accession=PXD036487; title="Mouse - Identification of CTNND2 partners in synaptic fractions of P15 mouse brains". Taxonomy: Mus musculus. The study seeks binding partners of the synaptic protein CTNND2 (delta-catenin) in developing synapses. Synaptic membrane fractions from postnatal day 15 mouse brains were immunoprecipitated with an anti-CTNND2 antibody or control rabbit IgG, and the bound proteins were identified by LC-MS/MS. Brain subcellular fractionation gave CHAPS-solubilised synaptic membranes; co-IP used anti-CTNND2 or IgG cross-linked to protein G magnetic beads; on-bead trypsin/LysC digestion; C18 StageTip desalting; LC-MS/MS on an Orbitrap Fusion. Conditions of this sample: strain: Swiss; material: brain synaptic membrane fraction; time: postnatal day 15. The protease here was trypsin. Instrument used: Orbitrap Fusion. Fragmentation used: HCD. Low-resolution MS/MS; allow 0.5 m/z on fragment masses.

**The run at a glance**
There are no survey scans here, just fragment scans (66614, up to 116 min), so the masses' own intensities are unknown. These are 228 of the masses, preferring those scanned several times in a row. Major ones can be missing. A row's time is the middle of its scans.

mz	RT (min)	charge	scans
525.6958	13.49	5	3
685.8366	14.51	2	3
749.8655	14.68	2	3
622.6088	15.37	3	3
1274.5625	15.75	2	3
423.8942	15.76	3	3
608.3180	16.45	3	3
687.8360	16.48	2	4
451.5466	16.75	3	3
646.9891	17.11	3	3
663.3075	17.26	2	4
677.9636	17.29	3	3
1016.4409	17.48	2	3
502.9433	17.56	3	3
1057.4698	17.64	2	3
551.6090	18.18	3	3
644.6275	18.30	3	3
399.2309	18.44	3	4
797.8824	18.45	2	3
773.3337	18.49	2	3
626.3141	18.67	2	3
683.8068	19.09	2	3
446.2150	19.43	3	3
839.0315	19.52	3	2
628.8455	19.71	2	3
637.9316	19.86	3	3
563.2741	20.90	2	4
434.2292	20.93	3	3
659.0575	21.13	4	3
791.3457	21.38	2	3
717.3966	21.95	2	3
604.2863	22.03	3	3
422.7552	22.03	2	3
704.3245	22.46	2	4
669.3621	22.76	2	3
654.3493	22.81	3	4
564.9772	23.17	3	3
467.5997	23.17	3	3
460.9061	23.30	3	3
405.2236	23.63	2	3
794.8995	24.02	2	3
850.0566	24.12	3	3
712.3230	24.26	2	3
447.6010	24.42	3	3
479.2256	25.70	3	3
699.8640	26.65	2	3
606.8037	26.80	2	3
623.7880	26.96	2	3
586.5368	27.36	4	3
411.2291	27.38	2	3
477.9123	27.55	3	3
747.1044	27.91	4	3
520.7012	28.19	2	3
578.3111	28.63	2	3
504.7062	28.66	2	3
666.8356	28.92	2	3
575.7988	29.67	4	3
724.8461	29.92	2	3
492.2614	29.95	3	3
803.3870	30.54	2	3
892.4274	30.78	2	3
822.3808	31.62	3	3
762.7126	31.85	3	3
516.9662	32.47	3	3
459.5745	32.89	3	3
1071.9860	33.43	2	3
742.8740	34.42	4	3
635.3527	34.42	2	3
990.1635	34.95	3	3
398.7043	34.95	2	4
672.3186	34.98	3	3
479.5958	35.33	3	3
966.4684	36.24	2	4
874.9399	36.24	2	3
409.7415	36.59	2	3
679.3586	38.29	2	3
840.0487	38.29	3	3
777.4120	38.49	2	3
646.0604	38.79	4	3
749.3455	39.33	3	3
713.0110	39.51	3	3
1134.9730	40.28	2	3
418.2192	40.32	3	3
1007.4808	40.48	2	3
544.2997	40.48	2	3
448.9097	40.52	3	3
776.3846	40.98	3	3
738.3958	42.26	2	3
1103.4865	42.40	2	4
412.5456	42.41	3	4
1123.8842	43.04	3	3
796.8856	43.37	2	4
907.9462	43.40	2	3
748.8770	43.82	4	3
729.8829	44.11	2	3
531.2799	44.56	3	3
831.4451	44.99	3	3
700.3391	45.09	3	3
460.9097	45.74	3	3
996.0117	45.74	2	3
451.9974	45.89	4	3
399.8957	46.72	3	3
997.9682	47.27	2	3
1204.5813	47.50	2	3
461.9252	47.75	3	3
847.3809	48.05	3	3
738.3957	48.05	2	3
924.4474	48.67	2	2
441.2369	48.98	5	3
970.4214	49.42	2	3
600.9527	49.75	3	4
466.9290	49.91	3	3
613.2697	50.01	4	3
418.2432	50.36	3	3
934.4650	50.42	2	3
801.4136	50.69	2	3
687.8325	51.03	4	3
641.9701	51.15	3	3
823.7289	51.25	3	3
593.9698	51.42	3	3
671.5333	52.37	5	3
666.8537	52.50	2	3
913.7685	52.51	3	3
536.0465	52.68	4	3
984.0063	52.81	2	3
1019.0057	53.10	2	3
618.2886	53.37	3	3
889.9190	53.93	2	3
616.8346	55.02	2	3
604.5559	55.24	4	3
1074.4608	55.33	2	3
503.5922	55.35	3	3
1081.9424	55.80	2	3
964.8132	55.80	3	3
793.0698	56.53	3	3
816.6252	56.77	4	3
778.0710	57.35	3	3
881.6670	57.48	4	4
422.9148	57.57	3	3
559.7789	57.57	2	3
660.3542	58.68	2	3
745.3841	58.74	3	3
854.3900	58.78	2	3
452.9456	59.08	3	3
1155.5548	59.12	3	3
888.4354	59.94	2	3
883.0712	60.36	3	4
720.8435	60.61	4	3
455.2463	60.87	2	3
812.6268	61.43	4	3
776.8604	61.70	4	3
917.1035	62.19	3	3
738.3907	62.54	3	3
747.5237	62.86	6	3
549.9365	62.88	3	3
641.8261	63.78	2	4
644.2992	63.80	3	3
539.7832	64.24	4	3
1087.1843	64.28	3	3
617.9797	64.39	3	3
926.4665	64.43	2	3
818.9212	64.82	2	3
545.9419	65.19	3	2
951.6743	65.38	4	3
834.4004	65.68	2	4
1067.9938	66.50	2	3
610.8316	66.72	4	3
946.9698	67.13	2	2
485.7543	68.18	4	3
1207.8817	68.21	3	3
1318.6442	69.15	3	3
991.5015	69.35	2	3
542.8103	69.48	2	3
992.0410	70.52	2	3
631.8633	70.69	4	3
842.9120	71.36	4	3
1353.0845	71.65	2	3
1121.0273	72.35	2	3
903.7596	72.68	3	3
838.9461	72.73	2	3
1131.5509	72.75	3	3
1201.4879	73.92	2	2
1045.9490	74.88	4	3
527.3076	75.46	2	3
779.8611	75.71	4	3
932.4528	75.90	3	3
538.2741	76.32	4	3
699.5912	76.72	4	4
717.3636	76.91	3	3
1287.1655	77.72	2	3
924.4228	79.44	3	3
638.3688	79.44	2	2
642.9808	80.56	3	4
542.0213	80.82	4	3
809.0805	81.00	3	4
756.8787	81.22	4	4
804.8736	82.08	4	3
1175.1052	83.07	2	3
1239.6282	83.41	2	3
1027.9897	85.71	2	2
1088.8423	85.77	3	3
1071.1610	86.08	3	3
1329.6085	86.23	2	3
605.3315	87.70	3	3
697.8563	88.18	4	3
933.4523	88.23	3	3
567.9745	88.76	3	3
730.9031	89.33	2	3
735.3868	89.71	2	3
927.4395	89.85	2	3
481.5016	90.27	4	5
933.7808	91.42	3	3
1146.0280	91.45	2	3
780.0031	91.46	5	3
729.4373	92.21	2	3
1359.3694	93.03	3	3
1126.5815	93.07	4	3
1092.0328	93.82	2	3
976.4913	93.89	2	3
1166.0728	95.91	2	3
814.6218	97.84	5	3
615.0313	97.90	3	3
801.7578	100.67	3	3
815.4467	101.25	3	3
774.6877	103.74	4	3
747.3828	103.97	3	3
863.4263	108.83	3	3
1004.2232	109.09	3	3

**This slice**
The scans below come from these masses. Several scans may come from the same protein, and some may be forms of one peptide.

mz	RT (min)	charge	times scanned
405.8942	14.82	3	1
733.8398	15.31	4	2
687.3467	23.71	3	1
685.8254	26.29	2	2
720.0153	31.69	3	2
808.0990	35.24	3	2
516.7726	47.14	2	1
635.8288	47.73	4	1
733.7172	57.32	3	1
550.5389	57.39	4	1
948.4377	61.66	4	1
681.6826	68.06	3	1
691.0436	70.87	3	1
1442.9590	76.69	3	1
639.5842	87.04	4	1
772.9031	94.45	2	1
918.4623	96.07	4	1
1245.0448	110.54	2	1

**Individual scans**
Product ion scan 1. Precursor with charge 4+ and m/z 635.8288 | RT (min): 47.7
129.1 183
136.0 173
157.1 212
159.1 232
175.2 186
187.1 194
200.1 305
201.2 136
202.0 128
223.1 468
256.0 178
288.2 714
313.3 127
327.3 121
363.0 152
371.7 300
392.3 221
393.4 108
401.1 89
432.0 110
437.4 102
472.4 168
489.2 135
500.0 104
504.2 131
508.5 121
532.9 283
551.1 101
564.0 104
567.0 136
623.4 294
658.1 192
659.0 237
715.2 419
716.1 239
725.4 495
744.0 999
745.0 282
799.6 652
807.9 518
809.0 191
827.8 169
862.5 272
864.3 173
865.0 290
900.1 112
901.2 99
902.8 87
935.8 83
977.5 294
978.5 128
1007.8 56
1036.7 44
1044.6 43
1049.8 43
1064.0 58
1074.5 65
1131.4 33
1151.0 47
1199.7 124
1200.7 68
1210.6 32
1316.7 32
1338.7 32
Peaks accounted for: [(175.2, "y1 +R"), (288.2, "y2 +L"), (725.4, "y6"), (862.5, "y7 +H"), (432.0, "y7++"), (977.5, "y8 +D"), (489.2, "y8++"), (1074.5, "y9 +P"), (623.4, "y11++ +NG"), (715.2, "y13++ +AL"), (744.0, "y14++ +G"), (807.9, "y15++ +Q"), (864.3, "y16++ +I"), (900.1, "y17++ +A"), (935.8, "y18++ +A"), (200.1, "b2 +AQ"), (401.1, "b4 +NS"), (472.4, "b5 +A"), (371.7, "b8++ +AQA"), (978.5, "y8 isotope")]
Proposed peptide: AQNSAAQAAIQGALNGPDHPPKDLR
Chance of being right: 0.99

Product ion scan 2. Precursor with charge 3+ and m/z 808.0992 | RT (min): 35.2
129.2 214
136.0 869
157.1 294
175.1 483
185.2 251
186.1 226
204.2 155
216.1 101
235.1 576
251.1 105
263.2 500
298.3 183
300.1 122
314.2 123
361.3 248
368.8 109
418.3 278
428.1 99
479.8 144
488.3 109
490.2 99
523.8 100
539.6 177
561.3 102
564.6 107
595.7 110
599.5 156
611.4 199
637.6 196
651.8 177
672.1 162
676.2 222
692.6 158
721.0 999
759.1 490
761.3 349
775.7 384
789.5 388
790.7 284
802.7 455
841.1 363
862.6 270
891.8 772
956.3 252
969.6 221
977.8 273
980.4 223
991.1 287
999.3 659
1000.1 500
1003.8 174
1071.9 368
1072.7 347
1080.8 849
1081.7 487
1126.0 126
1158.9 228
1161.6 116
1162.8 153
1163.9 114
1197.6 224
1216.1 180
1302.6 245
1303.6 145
Peaks accounted for: [(175.1, "y1 +R"), (251.1, "y4++ +GIR"), (611.4, "y11++"), (676.2, "y12++ +E"), (841.1, "y15++ +TQT"), (561.3, "y15+++"), (891.8, "y16++ +T"), (637.6, "y17+++ +Q"), (999.3, "y18++ +S"), (1080.8, "y19++ +Y"), (721.0, "y19+++"), (263.2, "b2 +VY"), (157.1, "y1-H2O"), (314.2, "y2-NH3"), (235.1, "a2"), (136.0, "Y immonium")]
Proposed peptide: VYYSQTTQTESRPLVAPGIRR
Chance of being right: 0.99

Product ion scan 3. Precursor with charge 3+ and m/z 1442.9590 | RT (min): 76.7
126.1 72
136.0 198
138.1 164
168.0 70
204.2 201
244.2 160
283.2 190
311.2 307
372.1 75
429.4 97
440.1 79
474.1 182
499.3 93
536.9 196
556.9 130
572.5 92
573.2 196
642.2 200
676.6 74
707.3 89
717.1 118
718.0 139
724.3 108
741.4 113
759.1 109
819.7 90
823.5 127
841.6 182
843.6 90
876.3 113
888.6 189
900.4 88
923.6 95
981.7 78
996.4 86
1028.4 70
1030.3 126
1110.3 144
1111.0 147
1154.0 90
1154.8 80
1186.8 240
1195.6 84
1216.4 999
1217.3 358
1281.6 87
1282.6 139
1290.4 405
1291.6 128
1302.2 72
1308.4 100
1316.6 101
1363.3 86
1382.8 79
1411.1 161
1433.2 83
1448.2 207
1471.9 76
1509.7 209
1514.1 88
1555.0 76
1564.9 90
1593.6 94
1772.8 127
Peaks accounted for: [(244.2, "y2 +PK"), (536.9, "y9++"), (888.6, "y15++"), (1110.3, "y19++"), (1216.4, "y21++ +PD"), (1290.4, "y22++ +F"), (311.2, "b2 +YF"), (474.1, "b3 +Y"), (996.4, "b16++"), (283.2, "a2"), (573.2, "y5 or b4"), (136.0, "Y immonium")]
Proposed peptide: YFYVNEQSGESQWEFPDGEEEEESQ(deam)TKEVRDESLPK with an M+1 precursor
Chance of being right: 0.55
Also possible: YFYVN(deam)EQSGESQWEFPDGEEEEESQTKEVRDESLPK with an M+1 precursor 0.20; YFYVNEQSGESQ(deam)WEFPDGEEEEESQTKEVRDESLPK with an M+1 precursor 0.05

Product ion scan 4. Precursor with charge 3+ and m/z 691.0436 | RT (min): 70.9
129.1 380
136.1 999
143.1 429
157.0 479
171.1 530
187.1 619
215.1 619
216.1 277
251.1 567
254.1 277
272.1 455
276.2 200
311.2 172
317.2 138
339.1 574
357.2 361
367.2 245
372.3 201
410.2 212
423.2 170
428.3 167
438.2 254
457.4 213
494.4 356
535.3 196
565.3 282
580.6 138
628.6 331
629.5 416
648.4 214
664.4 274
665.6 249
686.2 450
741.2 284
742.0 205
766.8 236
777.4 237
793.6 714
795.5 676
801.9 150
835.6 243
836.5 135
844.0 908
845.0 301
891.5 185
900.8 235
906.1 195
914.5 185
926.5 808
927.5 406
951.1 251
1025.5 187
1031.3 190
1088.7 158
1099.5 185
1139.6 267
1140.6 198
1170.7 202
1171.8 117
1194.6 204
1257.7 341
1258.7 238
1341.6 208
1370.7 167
Peaks accounted for: [(276.2, "y2 +EK"), (423.2, "y3 +F"), (494.4, "y4 +A"), (565.3, "y5 +A"), (664.4, "y6 +V"), (777.4, "y7 +L"), (914.5, "y8 +H"), (1099.5, "y10 +NA"), (1170.7, "y11 +A"), (1257.7, "y12 +S"), (629.5, "y12++"), (1370.7, "y13 +L"), (686.2, "y13++"), (793.6, "y15++ +SQ"), (844.0, "y16++ +T"), (900.8, "y17++ +L"), (951.1, "y18++ +T"), (171.1, "b2 +VA"), (272.1, "b3 +T"), (129.1, "y1-H2O"), (891.5, "y17-H2O++"), (254.1, "b3-H2O"), (1139.6, "b12-H2O"), (143.1, "a2"), (367.2, "b4-H2O or y10+++"), (1140.6, "b12-H2O isotope"), (1171.8, "y11 isotope"), (1258.7, "y12 isotope")]
Proposed peptide: VATLTSQLSANAHLVAAFEK
Chance of being right: 0.99

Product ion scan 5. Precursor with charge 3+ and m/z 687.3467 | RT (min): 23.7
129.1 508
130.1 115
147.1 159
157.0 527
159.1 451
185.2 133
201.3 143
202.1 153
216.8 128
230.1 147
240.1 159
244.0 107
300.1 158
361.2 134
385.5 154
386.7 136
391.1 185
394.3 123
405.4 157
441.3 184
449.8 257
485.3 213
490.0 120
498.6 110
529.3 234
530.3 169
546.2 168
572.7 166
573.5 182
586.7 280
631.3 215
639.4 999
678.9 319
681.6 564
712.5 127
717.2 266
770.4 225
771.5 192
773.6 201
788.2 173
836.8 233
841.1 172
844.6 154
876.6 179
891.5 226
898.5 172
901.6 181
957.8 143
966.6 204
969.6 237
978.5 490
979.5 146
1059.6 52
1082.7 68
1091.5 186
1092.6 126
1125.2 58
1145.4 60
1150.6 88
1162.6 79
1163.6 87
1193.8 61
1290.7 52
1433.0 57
Peaks accounted for: [(147.1, "y1 +K"), (216.8, "y3++ +ER"), (891.5, "y7"), (978.5, "y8 +S"), (490.0, "y8++"), (1091.5, "y9 +L"), (546.2, "y9++"), (1162.6, "y10 +A"), (1290.7, "y11 +Q"), (966.6, "y17++"), (770.4, "b7"), (898.5, "b8 +Q"), (449.8, "b8++"), (969.6, "b9 +A"), (485.3, "b9++"), (1082.7, "b10 +L"), (129.1, "y1-H2O"), (240.1, "b2-H2O"), (957.8, "b17++ or y17-H2O++"), (681.6, "p-H2O+++"), (979.5, "y8 isotope"), (1092.6, "y9 isotope")]
Proposed peptide: KEVNEGIQALSNSEEERK
Chance of being right: 0.99

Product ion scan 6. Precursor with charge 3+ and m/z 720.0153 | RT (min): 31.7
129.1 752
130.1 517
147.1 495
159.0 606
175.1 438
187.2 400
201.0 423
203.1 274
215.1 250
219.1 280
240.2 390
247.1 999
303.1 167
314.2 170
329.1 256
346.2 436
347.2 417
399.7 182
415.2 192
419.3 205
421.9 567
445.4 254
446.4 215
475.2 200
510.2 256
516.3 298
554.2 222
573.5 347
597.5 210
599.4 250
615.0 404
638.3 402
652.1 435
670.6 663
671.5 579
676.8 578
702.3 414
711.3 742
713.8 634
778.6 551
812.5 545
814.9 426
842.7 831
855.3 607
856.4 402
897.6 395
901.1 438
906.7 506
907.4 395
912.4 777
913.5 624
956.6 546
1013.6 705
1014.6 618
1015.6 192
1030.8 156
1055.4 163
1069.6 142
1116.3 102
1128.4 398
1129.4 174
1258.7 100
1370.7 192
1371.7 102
Peaks accounted for: [(147.1, "y1 +K"), (347.2, "y3 +SI"), (510.2, "y4 +Y"), (711.3, "y7 +GGS"), (399.7, "y8++ +S"), (855.3, "y9 +G"), (912.4, "y10 +G"), (1128.4, "y12 +DT"), (1370.7, "y14 +IE"), (778.6, "y16++ +GK"), (842.7, "y17++ +K"), (907.4, "y18++ +E"), (956.6, "y19++ +V"), (638.3, "y19+++"), (247.1, "b2 +MD"), (346.2, "b3 +V"), (475.2, "b4 +E"), (573.5, "b10++"), (652.1, "b12++ +TG"), (129.1, "y1-H2O"), (219.1, "a2"), (329.1, "y3-H2O or b3-NH3"), (856.4, "y9 isotope"), (1129.4, "y12 isotope"), (1371.7, "y14 isotope")]
Proposed peptide: MDVEKGKIEDTGGSGGSYSIK
Chance of being right: 0.99

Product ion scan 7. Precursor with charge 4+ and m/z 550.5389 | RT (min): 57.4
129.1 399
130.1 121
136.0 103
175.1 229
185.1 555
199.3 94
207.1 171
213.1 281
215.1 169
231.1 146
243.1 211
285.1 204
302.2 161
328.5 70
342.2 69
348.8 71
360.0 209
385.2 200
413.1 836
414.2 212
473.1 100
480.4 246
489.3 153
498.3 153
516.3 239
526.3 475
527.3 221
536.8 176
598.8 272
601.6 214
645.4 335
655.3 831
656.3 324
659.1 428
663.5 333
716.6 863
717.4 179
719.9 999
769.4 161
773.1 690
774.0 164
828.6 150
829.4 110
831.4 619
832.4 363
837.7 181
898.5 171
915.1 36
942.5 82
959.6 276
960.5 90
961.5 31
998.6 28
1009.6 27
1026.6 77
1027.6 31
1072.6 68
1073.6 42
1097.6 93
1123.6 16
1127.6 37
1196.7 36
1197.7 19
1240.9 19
Peaks accounted for: [(175.1, "y1 +R"), (516.3, "y4 +NQV"), (645.4, "y5 +E"), (831.4, "y7 +SV"), (959.6, "y8 +K"), (480.4, "y8++"), (1072.6, "y9 +L"), (536.8, "y9++"), (601.6, "y10++ +E"), (659.1, "y11++ +D"), (716.6, "y12++ +D"), (773.1, "y13++ +L"), (837.7, "y14++ +E"), (285.1, "b2 +RQ"), (413.1, "b3 +Q"), (207.1, "b3++"), (526.3, "b4 +L"), (655.3, "b5 +E"), (328.5, "b5++"), (998.6, "b8 +LDD"), (1127.6, "b9 +E"), (942.5, "y8-NH3"), (828.6, "y14-H2O++"), (129.1, "a1"), (385.2, "a3 or y3-NH3"), (498.3, "y4-H2O or a4"), (769.4, "b13-NH3++ or b13-H2O++"), (414.2, "b3 isotope"), (527.3, "b4 isotope"), (656.3, "b5 isotope"), (832.4, "y7 isotope"), (960.5, "y8 isotope"), (1073.6, "y9 isotope")]
Proposed peptide: RQQLELDDELKSVENQVR
Chance of being right: 0.99

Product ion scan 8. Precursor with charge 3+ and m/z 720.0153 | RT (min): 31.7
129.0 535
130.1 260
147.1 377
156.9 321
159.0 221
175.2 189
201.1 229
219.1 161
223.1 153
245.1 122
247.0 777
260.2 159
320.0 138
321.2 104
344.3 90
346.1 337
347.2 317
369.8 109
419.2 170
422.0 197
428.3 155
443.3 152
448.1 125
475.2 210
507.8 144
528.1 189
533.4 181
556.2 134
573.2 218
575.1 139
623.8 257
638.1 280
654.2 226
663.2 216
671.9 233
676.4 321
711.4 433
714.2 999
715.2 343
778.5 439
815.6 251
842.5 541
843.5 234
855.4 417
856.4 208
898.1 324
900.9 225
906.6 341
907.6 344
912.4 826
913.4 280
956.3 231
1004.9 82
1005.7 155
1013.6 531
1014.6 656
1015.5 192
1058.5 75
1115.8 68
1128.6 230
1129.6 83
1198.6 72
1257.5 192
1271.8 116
Same precursor as scan 6 and at about the same time. Shared peaks include scan 6's y3, y7, y9, y10, y12, y16++, y17++ and y19+++.
Peaks accounted for: [(147.1, "y1 +K"), (260.2, "y2 +I"), (347.2, "y3 +S"), (711.4, "y7"), (855.4, "y9 +GS"), (428.3, "y9++"), (912.4, "y10 +G"), (1013.6, "y11 +T"), (1128.6, "y12 +D"), (1257.5, "y13 +E"), (778.5, "y16++ +GKI"), (842.5, "y17++ +K"), (638.1, "y19+++ +VE"), (676.4, "y20+++ +D"), (247.0, "b2 +MD"), (346.1, "b3 +V"), (475.2, "b4 +E"), (573.2, "b10++"), (623.8, "b11++ +T"), (906.6, "b18++"), (129.0, "y1-H2O"), (671.9, "b13-H2O++"), (219.1, "a2"), (714.2, "p-H2O+++"), (856.4, "y9 isotope"), (913.4, "y10 isotope"), (1129.6, "y12 isotope")]
Proposed peptide: MDVEKGKIEDTGGSGGSYSIK
Chance of being right: 0.99

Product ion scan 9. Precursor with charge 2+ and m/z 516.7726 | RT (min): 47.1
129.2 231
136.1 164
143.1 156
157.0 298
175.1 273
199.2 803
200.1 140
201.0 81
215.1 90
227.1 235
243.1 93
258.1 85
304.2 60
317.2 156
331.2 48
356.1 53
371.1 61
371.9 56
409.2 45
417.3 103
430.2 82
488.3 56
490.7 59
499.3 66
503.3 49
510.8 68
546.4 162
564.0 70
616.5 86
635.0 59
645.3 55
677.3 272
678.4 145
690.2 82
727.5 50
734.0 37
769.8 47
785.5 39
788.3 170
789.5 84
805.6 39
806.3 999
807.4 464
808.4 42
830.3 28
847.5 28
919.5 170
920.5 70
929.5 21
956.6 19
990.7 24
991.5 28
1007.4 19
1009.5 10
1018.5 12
Peaks accounted for: [(175.1, "y1 +R"), (304.2, "y2 +E"), (417.3, "y3 +I"), (546.4, "y4 +E"), (677.3, "y5 +M"), (806.3, "y6 +E"), (919.5, "y7 +I"), (227.1, "b2 +LI"), (356.1, "b3 +E"), (788.3, "y6-H2O"), (199.2, "a2"), (678.4, "y5 isotope"), (789.5, "y6-H2O isotope"), (807.4, "y6 isotope"), (920.5, "y7 isotope")]
Proposed peptide: LIEMEIER
Chance of being right: 0.99

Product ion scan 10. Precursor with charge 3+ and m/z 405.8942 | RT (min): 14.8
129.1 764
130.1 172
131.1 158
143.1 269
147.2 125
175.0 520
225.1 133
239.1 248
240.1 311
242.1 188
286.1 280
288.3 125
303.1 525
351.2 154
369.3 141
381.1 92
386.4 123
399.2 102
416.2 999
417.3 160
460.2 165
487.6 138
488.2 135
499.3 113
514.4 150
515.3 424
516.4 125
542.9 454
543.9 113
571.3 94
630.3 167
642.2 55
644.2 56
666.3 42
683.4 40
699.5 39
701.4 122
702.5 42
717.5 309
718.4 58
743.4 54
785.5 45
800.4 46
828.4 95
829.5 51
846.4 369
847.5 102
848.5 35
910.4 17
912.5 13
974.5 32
Peaks accounted for: [(175.0, "y1 +R"), (303.1, "y2 +Q"), (416.2, "y3 +L"), (515.3, "y4 +V"), (630.3, "y5 +D"), (717.5, "y6 +S"), (846.4, "y7 +E"), (974.5, "y8 +K"), (487.6, "y8++"), (242.1, "b2 +LQ"), (499.3, "b4 +KE"), (701.4, "b6 +SD"), (351.2, "b6++"), (800.4, "b7 +V"), (286.1, "y2-NH3"), (399.2, "y3-NH3"), (828.4, "y7-H2O"), (542.9, "y9-H2O++"), (225.1, "b2-NH3"), (683.4, "b6-H2O"), (417.3, "y3 isotope"), (516.4, "y4 isotope"), (702.5, "b6 isotope"), (718.4, "y6 isotope"), (829.5, "y7-H2O isotope"), (847.5, "y7 isotope")]
Proposed peptide: LQKESDVLQR
Chance of being right: 0.99

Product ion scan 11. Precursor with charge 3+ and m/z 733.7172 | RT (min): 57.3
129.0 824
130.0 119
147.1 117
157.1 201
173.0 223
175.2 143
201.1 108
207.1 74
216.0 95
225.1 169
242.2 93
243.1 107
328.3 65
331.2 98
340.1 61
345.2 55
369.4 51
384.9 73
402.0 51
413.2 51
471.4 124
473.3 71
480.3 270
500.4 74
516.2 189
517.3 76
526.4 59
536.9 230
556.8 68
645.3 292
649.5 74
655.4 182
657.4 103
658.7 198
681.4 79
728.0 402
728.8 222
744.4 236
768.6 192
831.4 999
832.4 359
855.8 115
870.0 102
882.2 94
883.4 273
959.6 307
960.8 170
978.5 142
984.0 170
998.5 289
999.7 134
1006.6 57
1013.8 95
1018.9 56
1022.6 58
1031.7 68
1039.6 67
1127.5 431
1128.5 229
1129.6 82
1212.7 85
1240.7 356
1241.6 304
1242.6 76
Same neutral mass as scan 7, at another charge and at about the same time. The peaks in common include that scan's b9, y1, y4, y5, y7, y8, y9++ and y11++.
Peaks accounted for: [(175.2, "y1 +R"), (516.2, "y4 +NQV"), (645.3, "y5 +E"), (744.4, "y6 +V"), (831.4, "y7 +S"), (959.6, "y8 +K"), (536.9, "y9++ +L"), (658.7, "y11++ +DE"), (413.2, "b3 +RQQ"), (207.1, "b3++"), (526.4, "b4 +L"), (655.4, "b5 +E"), (328.3, "b5++"), (768.6, "b6 +L"), (384.9, "b6++"), (883.4, "b7 +D"), (998.5, "b8 +D"), (1127.5, "b9 +E"), (1240.7, "b10 +L"), (157.1, "y1-H2O"), (129.0, "a1"), (728.0, "p-H2O+++"), (517.3, "y4 isotope"), (832.4, "y7 isotope"), (999.7, "b8 isotope"), (1128.5, "b9 isotope"), (1241.6, "b10 isotope")]
Proposed peptide: RQQLELDDELKSVENQVR
Chance of being right: 0.99

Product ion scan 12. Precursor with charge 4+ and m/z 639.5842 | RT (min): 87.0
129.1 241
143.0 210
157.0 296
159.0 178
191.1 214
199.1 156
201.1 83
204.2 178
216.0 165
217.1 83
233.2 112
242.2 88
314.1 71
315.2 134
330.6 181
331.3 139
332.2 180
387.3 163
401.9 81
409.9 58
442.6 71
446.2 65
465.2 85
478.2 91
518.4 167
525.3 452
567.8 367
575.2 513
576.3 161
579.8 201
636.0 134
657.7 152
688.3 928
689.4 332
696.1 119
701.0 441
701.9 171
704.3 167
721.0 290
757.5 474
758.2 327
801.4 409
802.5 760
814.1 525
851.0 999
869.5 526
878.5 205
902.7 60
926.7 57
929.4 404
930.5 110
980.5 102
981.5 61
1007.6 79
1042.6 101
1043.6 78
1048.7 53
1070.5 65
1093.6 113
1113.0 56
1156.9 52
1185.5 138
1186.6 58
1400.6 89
Peaks accounted for: [(204.2, "y2 +GK"), (332.2, "y3 +Q"), (518.4, "y4 +W"), (704.3, "y5 +W"), (409.9, "y6++ +N"), (478.2, "y7++ +H"), (1070.5, "y8 +D"), (1185.5, "y9 +D"), (657.7, "y10++ +K"), (1400.6, "y11 +S"), (701.0, "y11++"), (757.5, "y12++ +I"), (814.1, "y13++ +I"), (1048.7, "y17++"), (575.2, "b5"), (688.3, "b6 +I"), (801.4, "b7 +I"), (929.4, "b8 +Q"), (465.2, "b8++"), (1042.6, "b9 +I"), (869.5, "b15++"), (926.7, "b16++ +N"), (1113.0, "b18++ +WW"), (129.1, "y1-H2O"), (314.1, "y3-H2O"), (315.2, "y3-NH3"), (159.0, "W immonium"), (576.3, "b5 isotope"), (689.4, "b6 isotope"), (930.5, "b8 isotope"), (1043.6, "b9 isotope"), (1186.6, "y9 isotope")]
Proposed peptide: FRVGDIIQIISKDDHNWWQGK
Chance of being right: 0.99

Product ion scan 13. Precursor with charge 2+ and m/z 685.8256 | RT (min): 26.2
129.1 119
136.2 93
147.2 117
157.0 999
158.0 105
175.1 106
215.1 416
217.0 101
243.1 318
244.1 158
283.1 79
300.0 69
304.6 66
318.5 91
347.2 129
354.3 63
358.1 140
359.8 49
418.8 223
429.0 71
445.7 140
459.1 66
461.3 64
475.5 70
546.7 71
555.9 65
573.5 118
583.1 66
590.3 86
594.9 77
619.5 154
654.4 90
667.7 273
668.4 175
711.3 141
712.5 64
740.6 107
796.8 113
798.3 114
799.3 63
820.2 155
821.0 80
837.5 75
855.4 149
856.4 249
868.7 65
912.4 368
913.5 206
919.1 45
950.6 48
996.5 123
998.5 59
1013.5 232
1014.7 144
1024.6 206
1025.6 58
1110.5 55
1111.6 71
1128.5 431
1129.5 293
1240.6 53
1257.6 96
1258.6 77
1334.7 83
Relative to scan 6, this peptide measures about 787.39 Da lighter. Recurring here: scan 6's y1, y3, y7, y9, y10 and y12.
Peaks accounted for: [(147.2, "y1 +K"), (347.2, "y3 +SI"), (654.4, "y6 +GSY"), (711.3, "y7 +G"), (798.3, "y8 +S"), (855.4, "y9 +G"), (912.4, "y10 +G"), (1013.5, "y11 +T"), (1128.5, "y12 +D"), (1257.6, "y13 +E"), (243.1, "b2 +IE"), (358.1, "b3 +D"), (129.1, "y1-H2O"), (837.5, "y9-H2O"), (1110.5, "y12-H2O"), (555.9, "y12-H2O++"), (1240.6, "y13-NH3"), (215.1, "a2"), (996.5, "y11-NH3 or a11"), (136.2, "Y immonium"), (712.5, "y7 isotope"), (799.3, "y8 isotope"), (913.5, "y10 isotope"), (1129.5, "y12 isotope"), (1258.6, "y13 isotope")]
Proposed peptide: IEDTGGSGGSYSIK
Chance of being right: 0.99

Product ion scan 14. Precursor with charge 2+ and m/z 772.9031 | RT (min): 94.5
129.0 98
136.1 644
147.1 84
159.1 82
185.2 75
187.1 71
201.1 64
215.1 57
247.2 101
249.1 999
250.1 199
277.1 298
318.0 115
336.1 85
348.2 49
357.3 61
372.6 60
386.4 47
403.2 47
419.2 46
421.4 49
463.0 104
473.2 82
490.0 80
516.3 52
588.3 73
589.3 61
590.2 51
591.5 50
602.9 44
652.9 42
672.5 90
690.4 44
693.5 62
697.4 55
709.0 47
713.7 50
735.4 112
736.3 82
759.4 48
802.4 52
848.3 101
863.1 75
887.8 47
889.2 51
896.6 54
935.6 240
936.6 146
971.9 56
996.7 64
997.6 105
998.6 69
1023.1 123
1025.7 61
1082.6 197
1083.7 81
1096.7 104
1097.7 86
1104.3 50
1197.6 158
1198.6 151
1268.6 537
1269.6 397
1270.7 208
Peaks accounted for: [(147.1, "y1 +K"), (473.2, "y4 +QVV"), (588.3, "y5 +D"), (735.4, "y6 +F"), (848.3, "y7 +L"), (935.6, "y8 +S"), (1082.6, "y9 +F"), (1197.6, "y10 +D"), (1268.6, "y11 +A"), (277.1, "b2 +YI"), (348.2, "b3 +A"), (697.4, "b6 +DFS"), (129.0, "y1-H2O"), (249.1, "a2"), (936.6, "y8 isotope"), (1083.7, "y9 isotope"), (1198.6, "y10 isotope"), (1269.6, "y11 isotope")]
Proposed peptide: YIADFSLFDQVVK
Chance of being right: 0.99

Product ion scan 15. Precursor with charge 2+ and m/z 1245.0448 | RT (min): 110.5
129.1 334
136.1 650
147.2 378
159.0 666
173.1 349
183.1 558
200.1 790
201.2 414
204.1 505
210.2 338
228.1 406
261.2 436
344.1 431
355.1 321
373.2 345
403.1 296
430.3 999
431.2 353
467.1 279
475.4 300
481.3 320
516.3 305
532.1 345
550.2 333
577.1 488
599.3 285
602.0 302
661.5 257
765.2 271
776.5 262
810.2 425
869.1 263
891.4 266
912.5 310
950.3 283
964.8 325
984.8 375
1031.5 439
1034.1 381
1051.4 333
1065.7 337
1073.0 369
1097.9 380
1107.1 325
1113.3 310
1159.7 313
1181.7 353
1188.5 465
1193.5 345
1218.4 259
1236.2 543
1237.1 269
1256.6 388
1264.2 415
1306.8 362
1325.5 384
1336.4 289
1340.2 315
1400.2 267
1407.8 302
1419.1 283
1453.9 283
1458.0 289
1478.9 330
Peaks accounted for: no assignments
Proposed peptide: none found

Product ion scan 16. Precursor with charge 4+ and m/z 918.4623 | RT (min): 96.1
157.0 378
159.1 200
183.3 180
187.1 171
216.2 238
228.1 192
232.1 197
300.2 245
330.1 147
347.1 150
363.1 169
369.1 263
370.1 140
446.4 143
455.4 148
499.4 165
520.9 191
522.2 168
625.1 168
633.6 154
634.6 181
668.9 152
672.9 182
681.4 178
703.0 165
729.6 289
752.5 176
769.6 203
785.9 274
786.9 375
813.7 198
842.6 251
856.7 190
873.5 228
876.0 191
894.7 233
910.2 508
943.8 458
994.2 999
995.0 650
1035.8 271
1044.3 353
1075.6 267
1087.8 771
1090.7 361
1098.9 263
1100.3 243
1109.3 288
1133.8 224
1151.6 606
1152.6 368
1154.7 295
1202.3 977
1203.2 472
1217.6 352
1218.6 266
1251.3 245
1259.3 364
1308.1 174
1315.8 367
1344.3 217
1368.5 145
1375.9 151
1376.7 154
Peaks accounted for: [(232.1, "y2 +GR"), (347.1, "y3 +D"), (1344.3, "y13"), (672.9, "y13++"), (729.6, "y14++ +L"), (785.9, "y15++ +L"), (943.8, "y18++ +SDI"), (1151.6, "y22++"), (1202.3, "y23++ +T"), (1315.8, "y25++ +NI"), (216.2, "b2 +QS"), (499.4, "b5 +LGL"), (1154.7, "b11"), (157.0, "y1-H2O"), (330.1, "y3-NH3"), (369.1, "b4-NH3"), (681.4, "b7-H2O"), (842.6, "y16++ or b16++"), (994.2, "b19++ or y19++")]
Proposed peptide: QSLGLSLNNLNITESVTSDILLDDTGDATGHKDGR with an M+1 precursor
Chance of being right: 0.98

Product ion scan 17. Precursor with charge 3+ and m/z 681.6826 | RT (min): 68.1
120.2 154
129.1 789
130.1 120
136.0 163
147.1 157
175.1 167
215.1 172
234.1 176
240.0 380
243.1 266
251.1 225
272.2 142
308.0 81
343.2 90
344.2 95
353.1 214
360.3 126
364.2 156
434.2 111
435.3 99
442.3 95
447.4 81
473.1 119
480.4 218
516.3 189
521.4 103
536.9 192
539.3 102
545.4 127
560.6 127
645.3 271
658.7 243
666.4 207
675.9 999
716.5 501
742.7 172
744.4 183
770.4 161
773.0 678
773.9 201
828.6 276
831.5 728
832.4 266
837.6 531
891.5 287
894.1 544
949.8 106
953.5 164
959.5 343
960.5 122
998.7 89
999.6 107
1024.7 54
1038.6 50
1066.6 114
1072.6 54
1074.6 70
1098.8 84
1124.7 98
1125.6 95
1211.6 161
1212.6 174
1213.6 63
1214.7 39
Against scan 7, the neutral mass is about 156.10 Da lighter. The peaks in common include scan 7's y8, y8++, y9, y9++, y11++, y12++, y13++ and y14++.
Peaks accounted for: [(175.1, "y1 +R"), (516.3, "y4 +NQV"), (645.3, "y5 +E"), (744.4, "y6 +V"), (831.5, "y7 +S"), (959.5, "y8 +K"), (480.4, "y8++"), (1072.6, "y9 +L"), (536.9, "y9++"), (658.7, "y11++ +DE"), (716.5, "y12++ +D"), (773.0, "y13++ +L"), (837.6, "y14++ +E"), (894.1, "y15++ +L"), (1212.6, "b10"), (828.6, "y14-H2O++"), (240.0, "b2-NH3"), (675.9, "p-H2O+++"), (832.4, "y7 isotope"), (960.5, "y8 isotope"), (1213.6, "b10 isotope")]
Proposed peptide: QQLELDDELKSVENQVR
Chance of being right: 0.99

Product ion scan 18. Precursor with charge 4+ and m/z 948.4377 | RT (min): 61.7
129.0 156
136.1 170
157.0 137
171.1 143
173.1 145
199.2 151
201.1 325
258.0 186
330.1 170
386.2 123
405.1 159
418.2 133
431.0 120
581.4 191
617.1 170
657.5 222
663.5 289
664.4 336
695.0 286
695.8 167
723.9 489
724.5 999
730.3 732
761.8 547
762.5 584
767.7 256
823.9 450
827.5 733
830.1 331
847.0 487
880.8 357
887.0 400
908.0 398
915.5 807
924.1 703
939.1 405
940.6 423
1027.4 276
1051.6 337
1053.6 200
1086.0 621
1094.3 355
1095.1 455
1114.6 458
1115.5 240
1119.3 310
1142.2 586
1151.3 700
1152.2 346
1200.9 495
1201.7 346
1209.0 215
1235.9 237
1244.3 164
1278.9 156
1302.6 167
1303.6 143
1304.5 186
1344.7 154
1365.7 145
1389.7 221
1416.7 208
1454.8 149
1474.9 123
Peaks accounted for: [(405.1, "y3 +EEK"), (664.4, "y6 +STA"), (827.5, "y7 +Y"), (940.6, "y8 +L"), (1114.6, "y10 +SS"), (1302.6, "y12 +ST"), (1389.7, "y13 +S"), (1086.0, "y21++"), (887.0, "y25+++"), (171.1, "b2 +AV"), (663.5, "b19+++"), (730.3, "b21+++ +LS"), (1151.3, "b22++ +L"), (1200.9, "b23++ +V"), (1244.3, "b24++ +S"), (830.1, "b24+++"), (1142.2, "b22-H2O++"), (1278.9, "b25-H2O++"), (258.0, "b3 or y2-H2O"), (1027.4, "y9 or b10-NH3"), (136.1, "Y immonium"), (1115.5, "y10 isotope"), (1303.6, "y12 isotope")]
Proposed peptide: AVSHSGSFRDSMEEVHGSSLSLVSSTSSLYSTAEEK with an M+2 precursor
Chance of being right: 0.90

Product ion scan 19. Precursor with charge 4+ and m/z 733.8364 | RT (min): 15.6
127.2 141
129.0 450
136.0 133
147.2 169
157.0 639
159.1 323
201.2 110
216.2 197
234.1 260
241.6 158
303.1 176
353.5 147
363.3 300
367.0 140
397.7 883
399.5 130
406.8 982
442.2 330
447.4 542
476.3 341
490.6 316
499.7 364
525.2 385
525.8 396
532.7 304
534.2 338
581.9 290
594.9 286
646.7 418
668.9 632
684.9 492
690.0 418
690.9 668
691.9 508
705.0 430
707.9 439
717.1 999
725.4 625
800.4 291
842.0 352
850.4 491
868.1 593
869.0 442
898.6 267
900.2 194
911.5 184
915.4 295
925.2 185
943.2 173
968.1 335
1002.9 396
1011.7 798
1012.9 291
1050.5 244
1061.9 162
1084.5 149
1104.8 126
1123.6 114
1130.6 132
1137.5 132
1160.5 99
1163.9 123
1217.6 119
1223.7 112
Peaks accounted for: [(147.2, "y1 +K"), (234.1, "y2 +S"), (850.4, "y9"), (1050.5, "y11 +SI"), (525.8, "y11++"), (1137.5, "y12 +S"), (868.1, "y18++"), (968.1, "y20++ +SI"), (1011.7, "y21++ +S"), (707.9, "y22+++ +V"), (1104.8, "y23++ +S"), (725.4, "b6"), (363.3, "b6++"), (406.8, "b7++ +S"), (911.5, "b8 +V"), (499.7, "b9++ +S"), (898.6, "b17++"), (800.4, "b24+++"), (216.2, "y2-H2O"), (915.4, "y19-H2O++"), (129.0, "a1 or y1-H2O")]
Proposed peptide: RQHSSESVSSINSATSHSSIGSGNDADSK
Chance of being right: 0.90

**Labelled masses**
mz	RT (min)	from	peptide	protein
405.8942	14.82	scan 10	LQKESDVLQR	Cask
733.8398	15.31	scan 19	RQHSSESVSSINSATSHSSIGSGNDADSK	Nav3
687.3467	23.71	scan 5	KEVNEGIQALSNSEEERK	Fnbp4
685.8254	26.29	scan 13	IEDTGGSGGSYSIK	Becn1
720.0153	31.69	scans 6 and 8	MDVEKGKIEDTGGSGGSYSIK	Becn1
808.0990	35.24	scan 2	VYYSQTTQTESRPLVAPGIRR	Kcnj10
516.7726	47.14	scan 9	LIEMEIER	Nav3
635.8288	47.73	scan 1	AQNSAAQAAIQGALNGPDHPPKDLR	Nav3
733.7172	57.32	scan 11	RQQLELDDELKSVENQVR	Becn1
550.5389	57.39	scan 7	RQQLELDDELKSVENQVR	Becn1
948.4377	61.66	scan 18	AVSHSGSFRDSMEEVHGSSLSLVSSTSSLYSTAEEK with an M+2 precursor	Nav3
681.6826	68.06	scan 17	QQLELDDELKSVENQVR	Becn1
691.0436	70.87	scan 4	VATLTSQLSANAHLVAAFEK	Nav3
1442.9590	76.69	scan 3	YFYVNEQSGESQWEFPDGEEEEESQ(deam)TKEVRDESLPK with an M+1 precursor (uncertain)	Fnbp4, if the peptide is right
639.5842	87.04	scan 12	FRVGDIIQIISKDDHNWWQGK	Cask
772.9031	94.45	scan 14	YIADFSLFDQVVK	Kcnj10
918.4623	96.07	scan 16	QSLGLSLNNLNITESVTSDILLDDTGDATGHKDGR with an M+1 precursor	Nav3
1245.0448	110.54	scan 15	unknown	-

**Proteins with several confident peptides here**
- Scans 1, 4, 9, 16, 18 and 19: 6 peptides of Neuron navigator 3 (Nav3, Q80TN7). These scans cover residues 1533-1568, 1588-1607, 1642-1666, 1669-1697, 1854-1888 and 2170-2177 of its 2359 residues.
- Scans 2 and 14: 2 peptides of ATP-sensitive inward rectifier potassium channel 10 (Kcnj10, Q9JM63). These scans cover residues 7-27 and 323-335 of its 379 residues.
- Scans 6, 7, 8, 11, 13 and 17: 4 peptides of Beclin-1 (Becn1, O88597). These scans cover residues 236-253 and 394-414 of its 448 residues.
- Scans 10 and 12: 2 peptides of Peripheral plasma membrane protein CASK (Cask, O70589). These scans cover residues 640-660 and 875-884 of its 926 residues.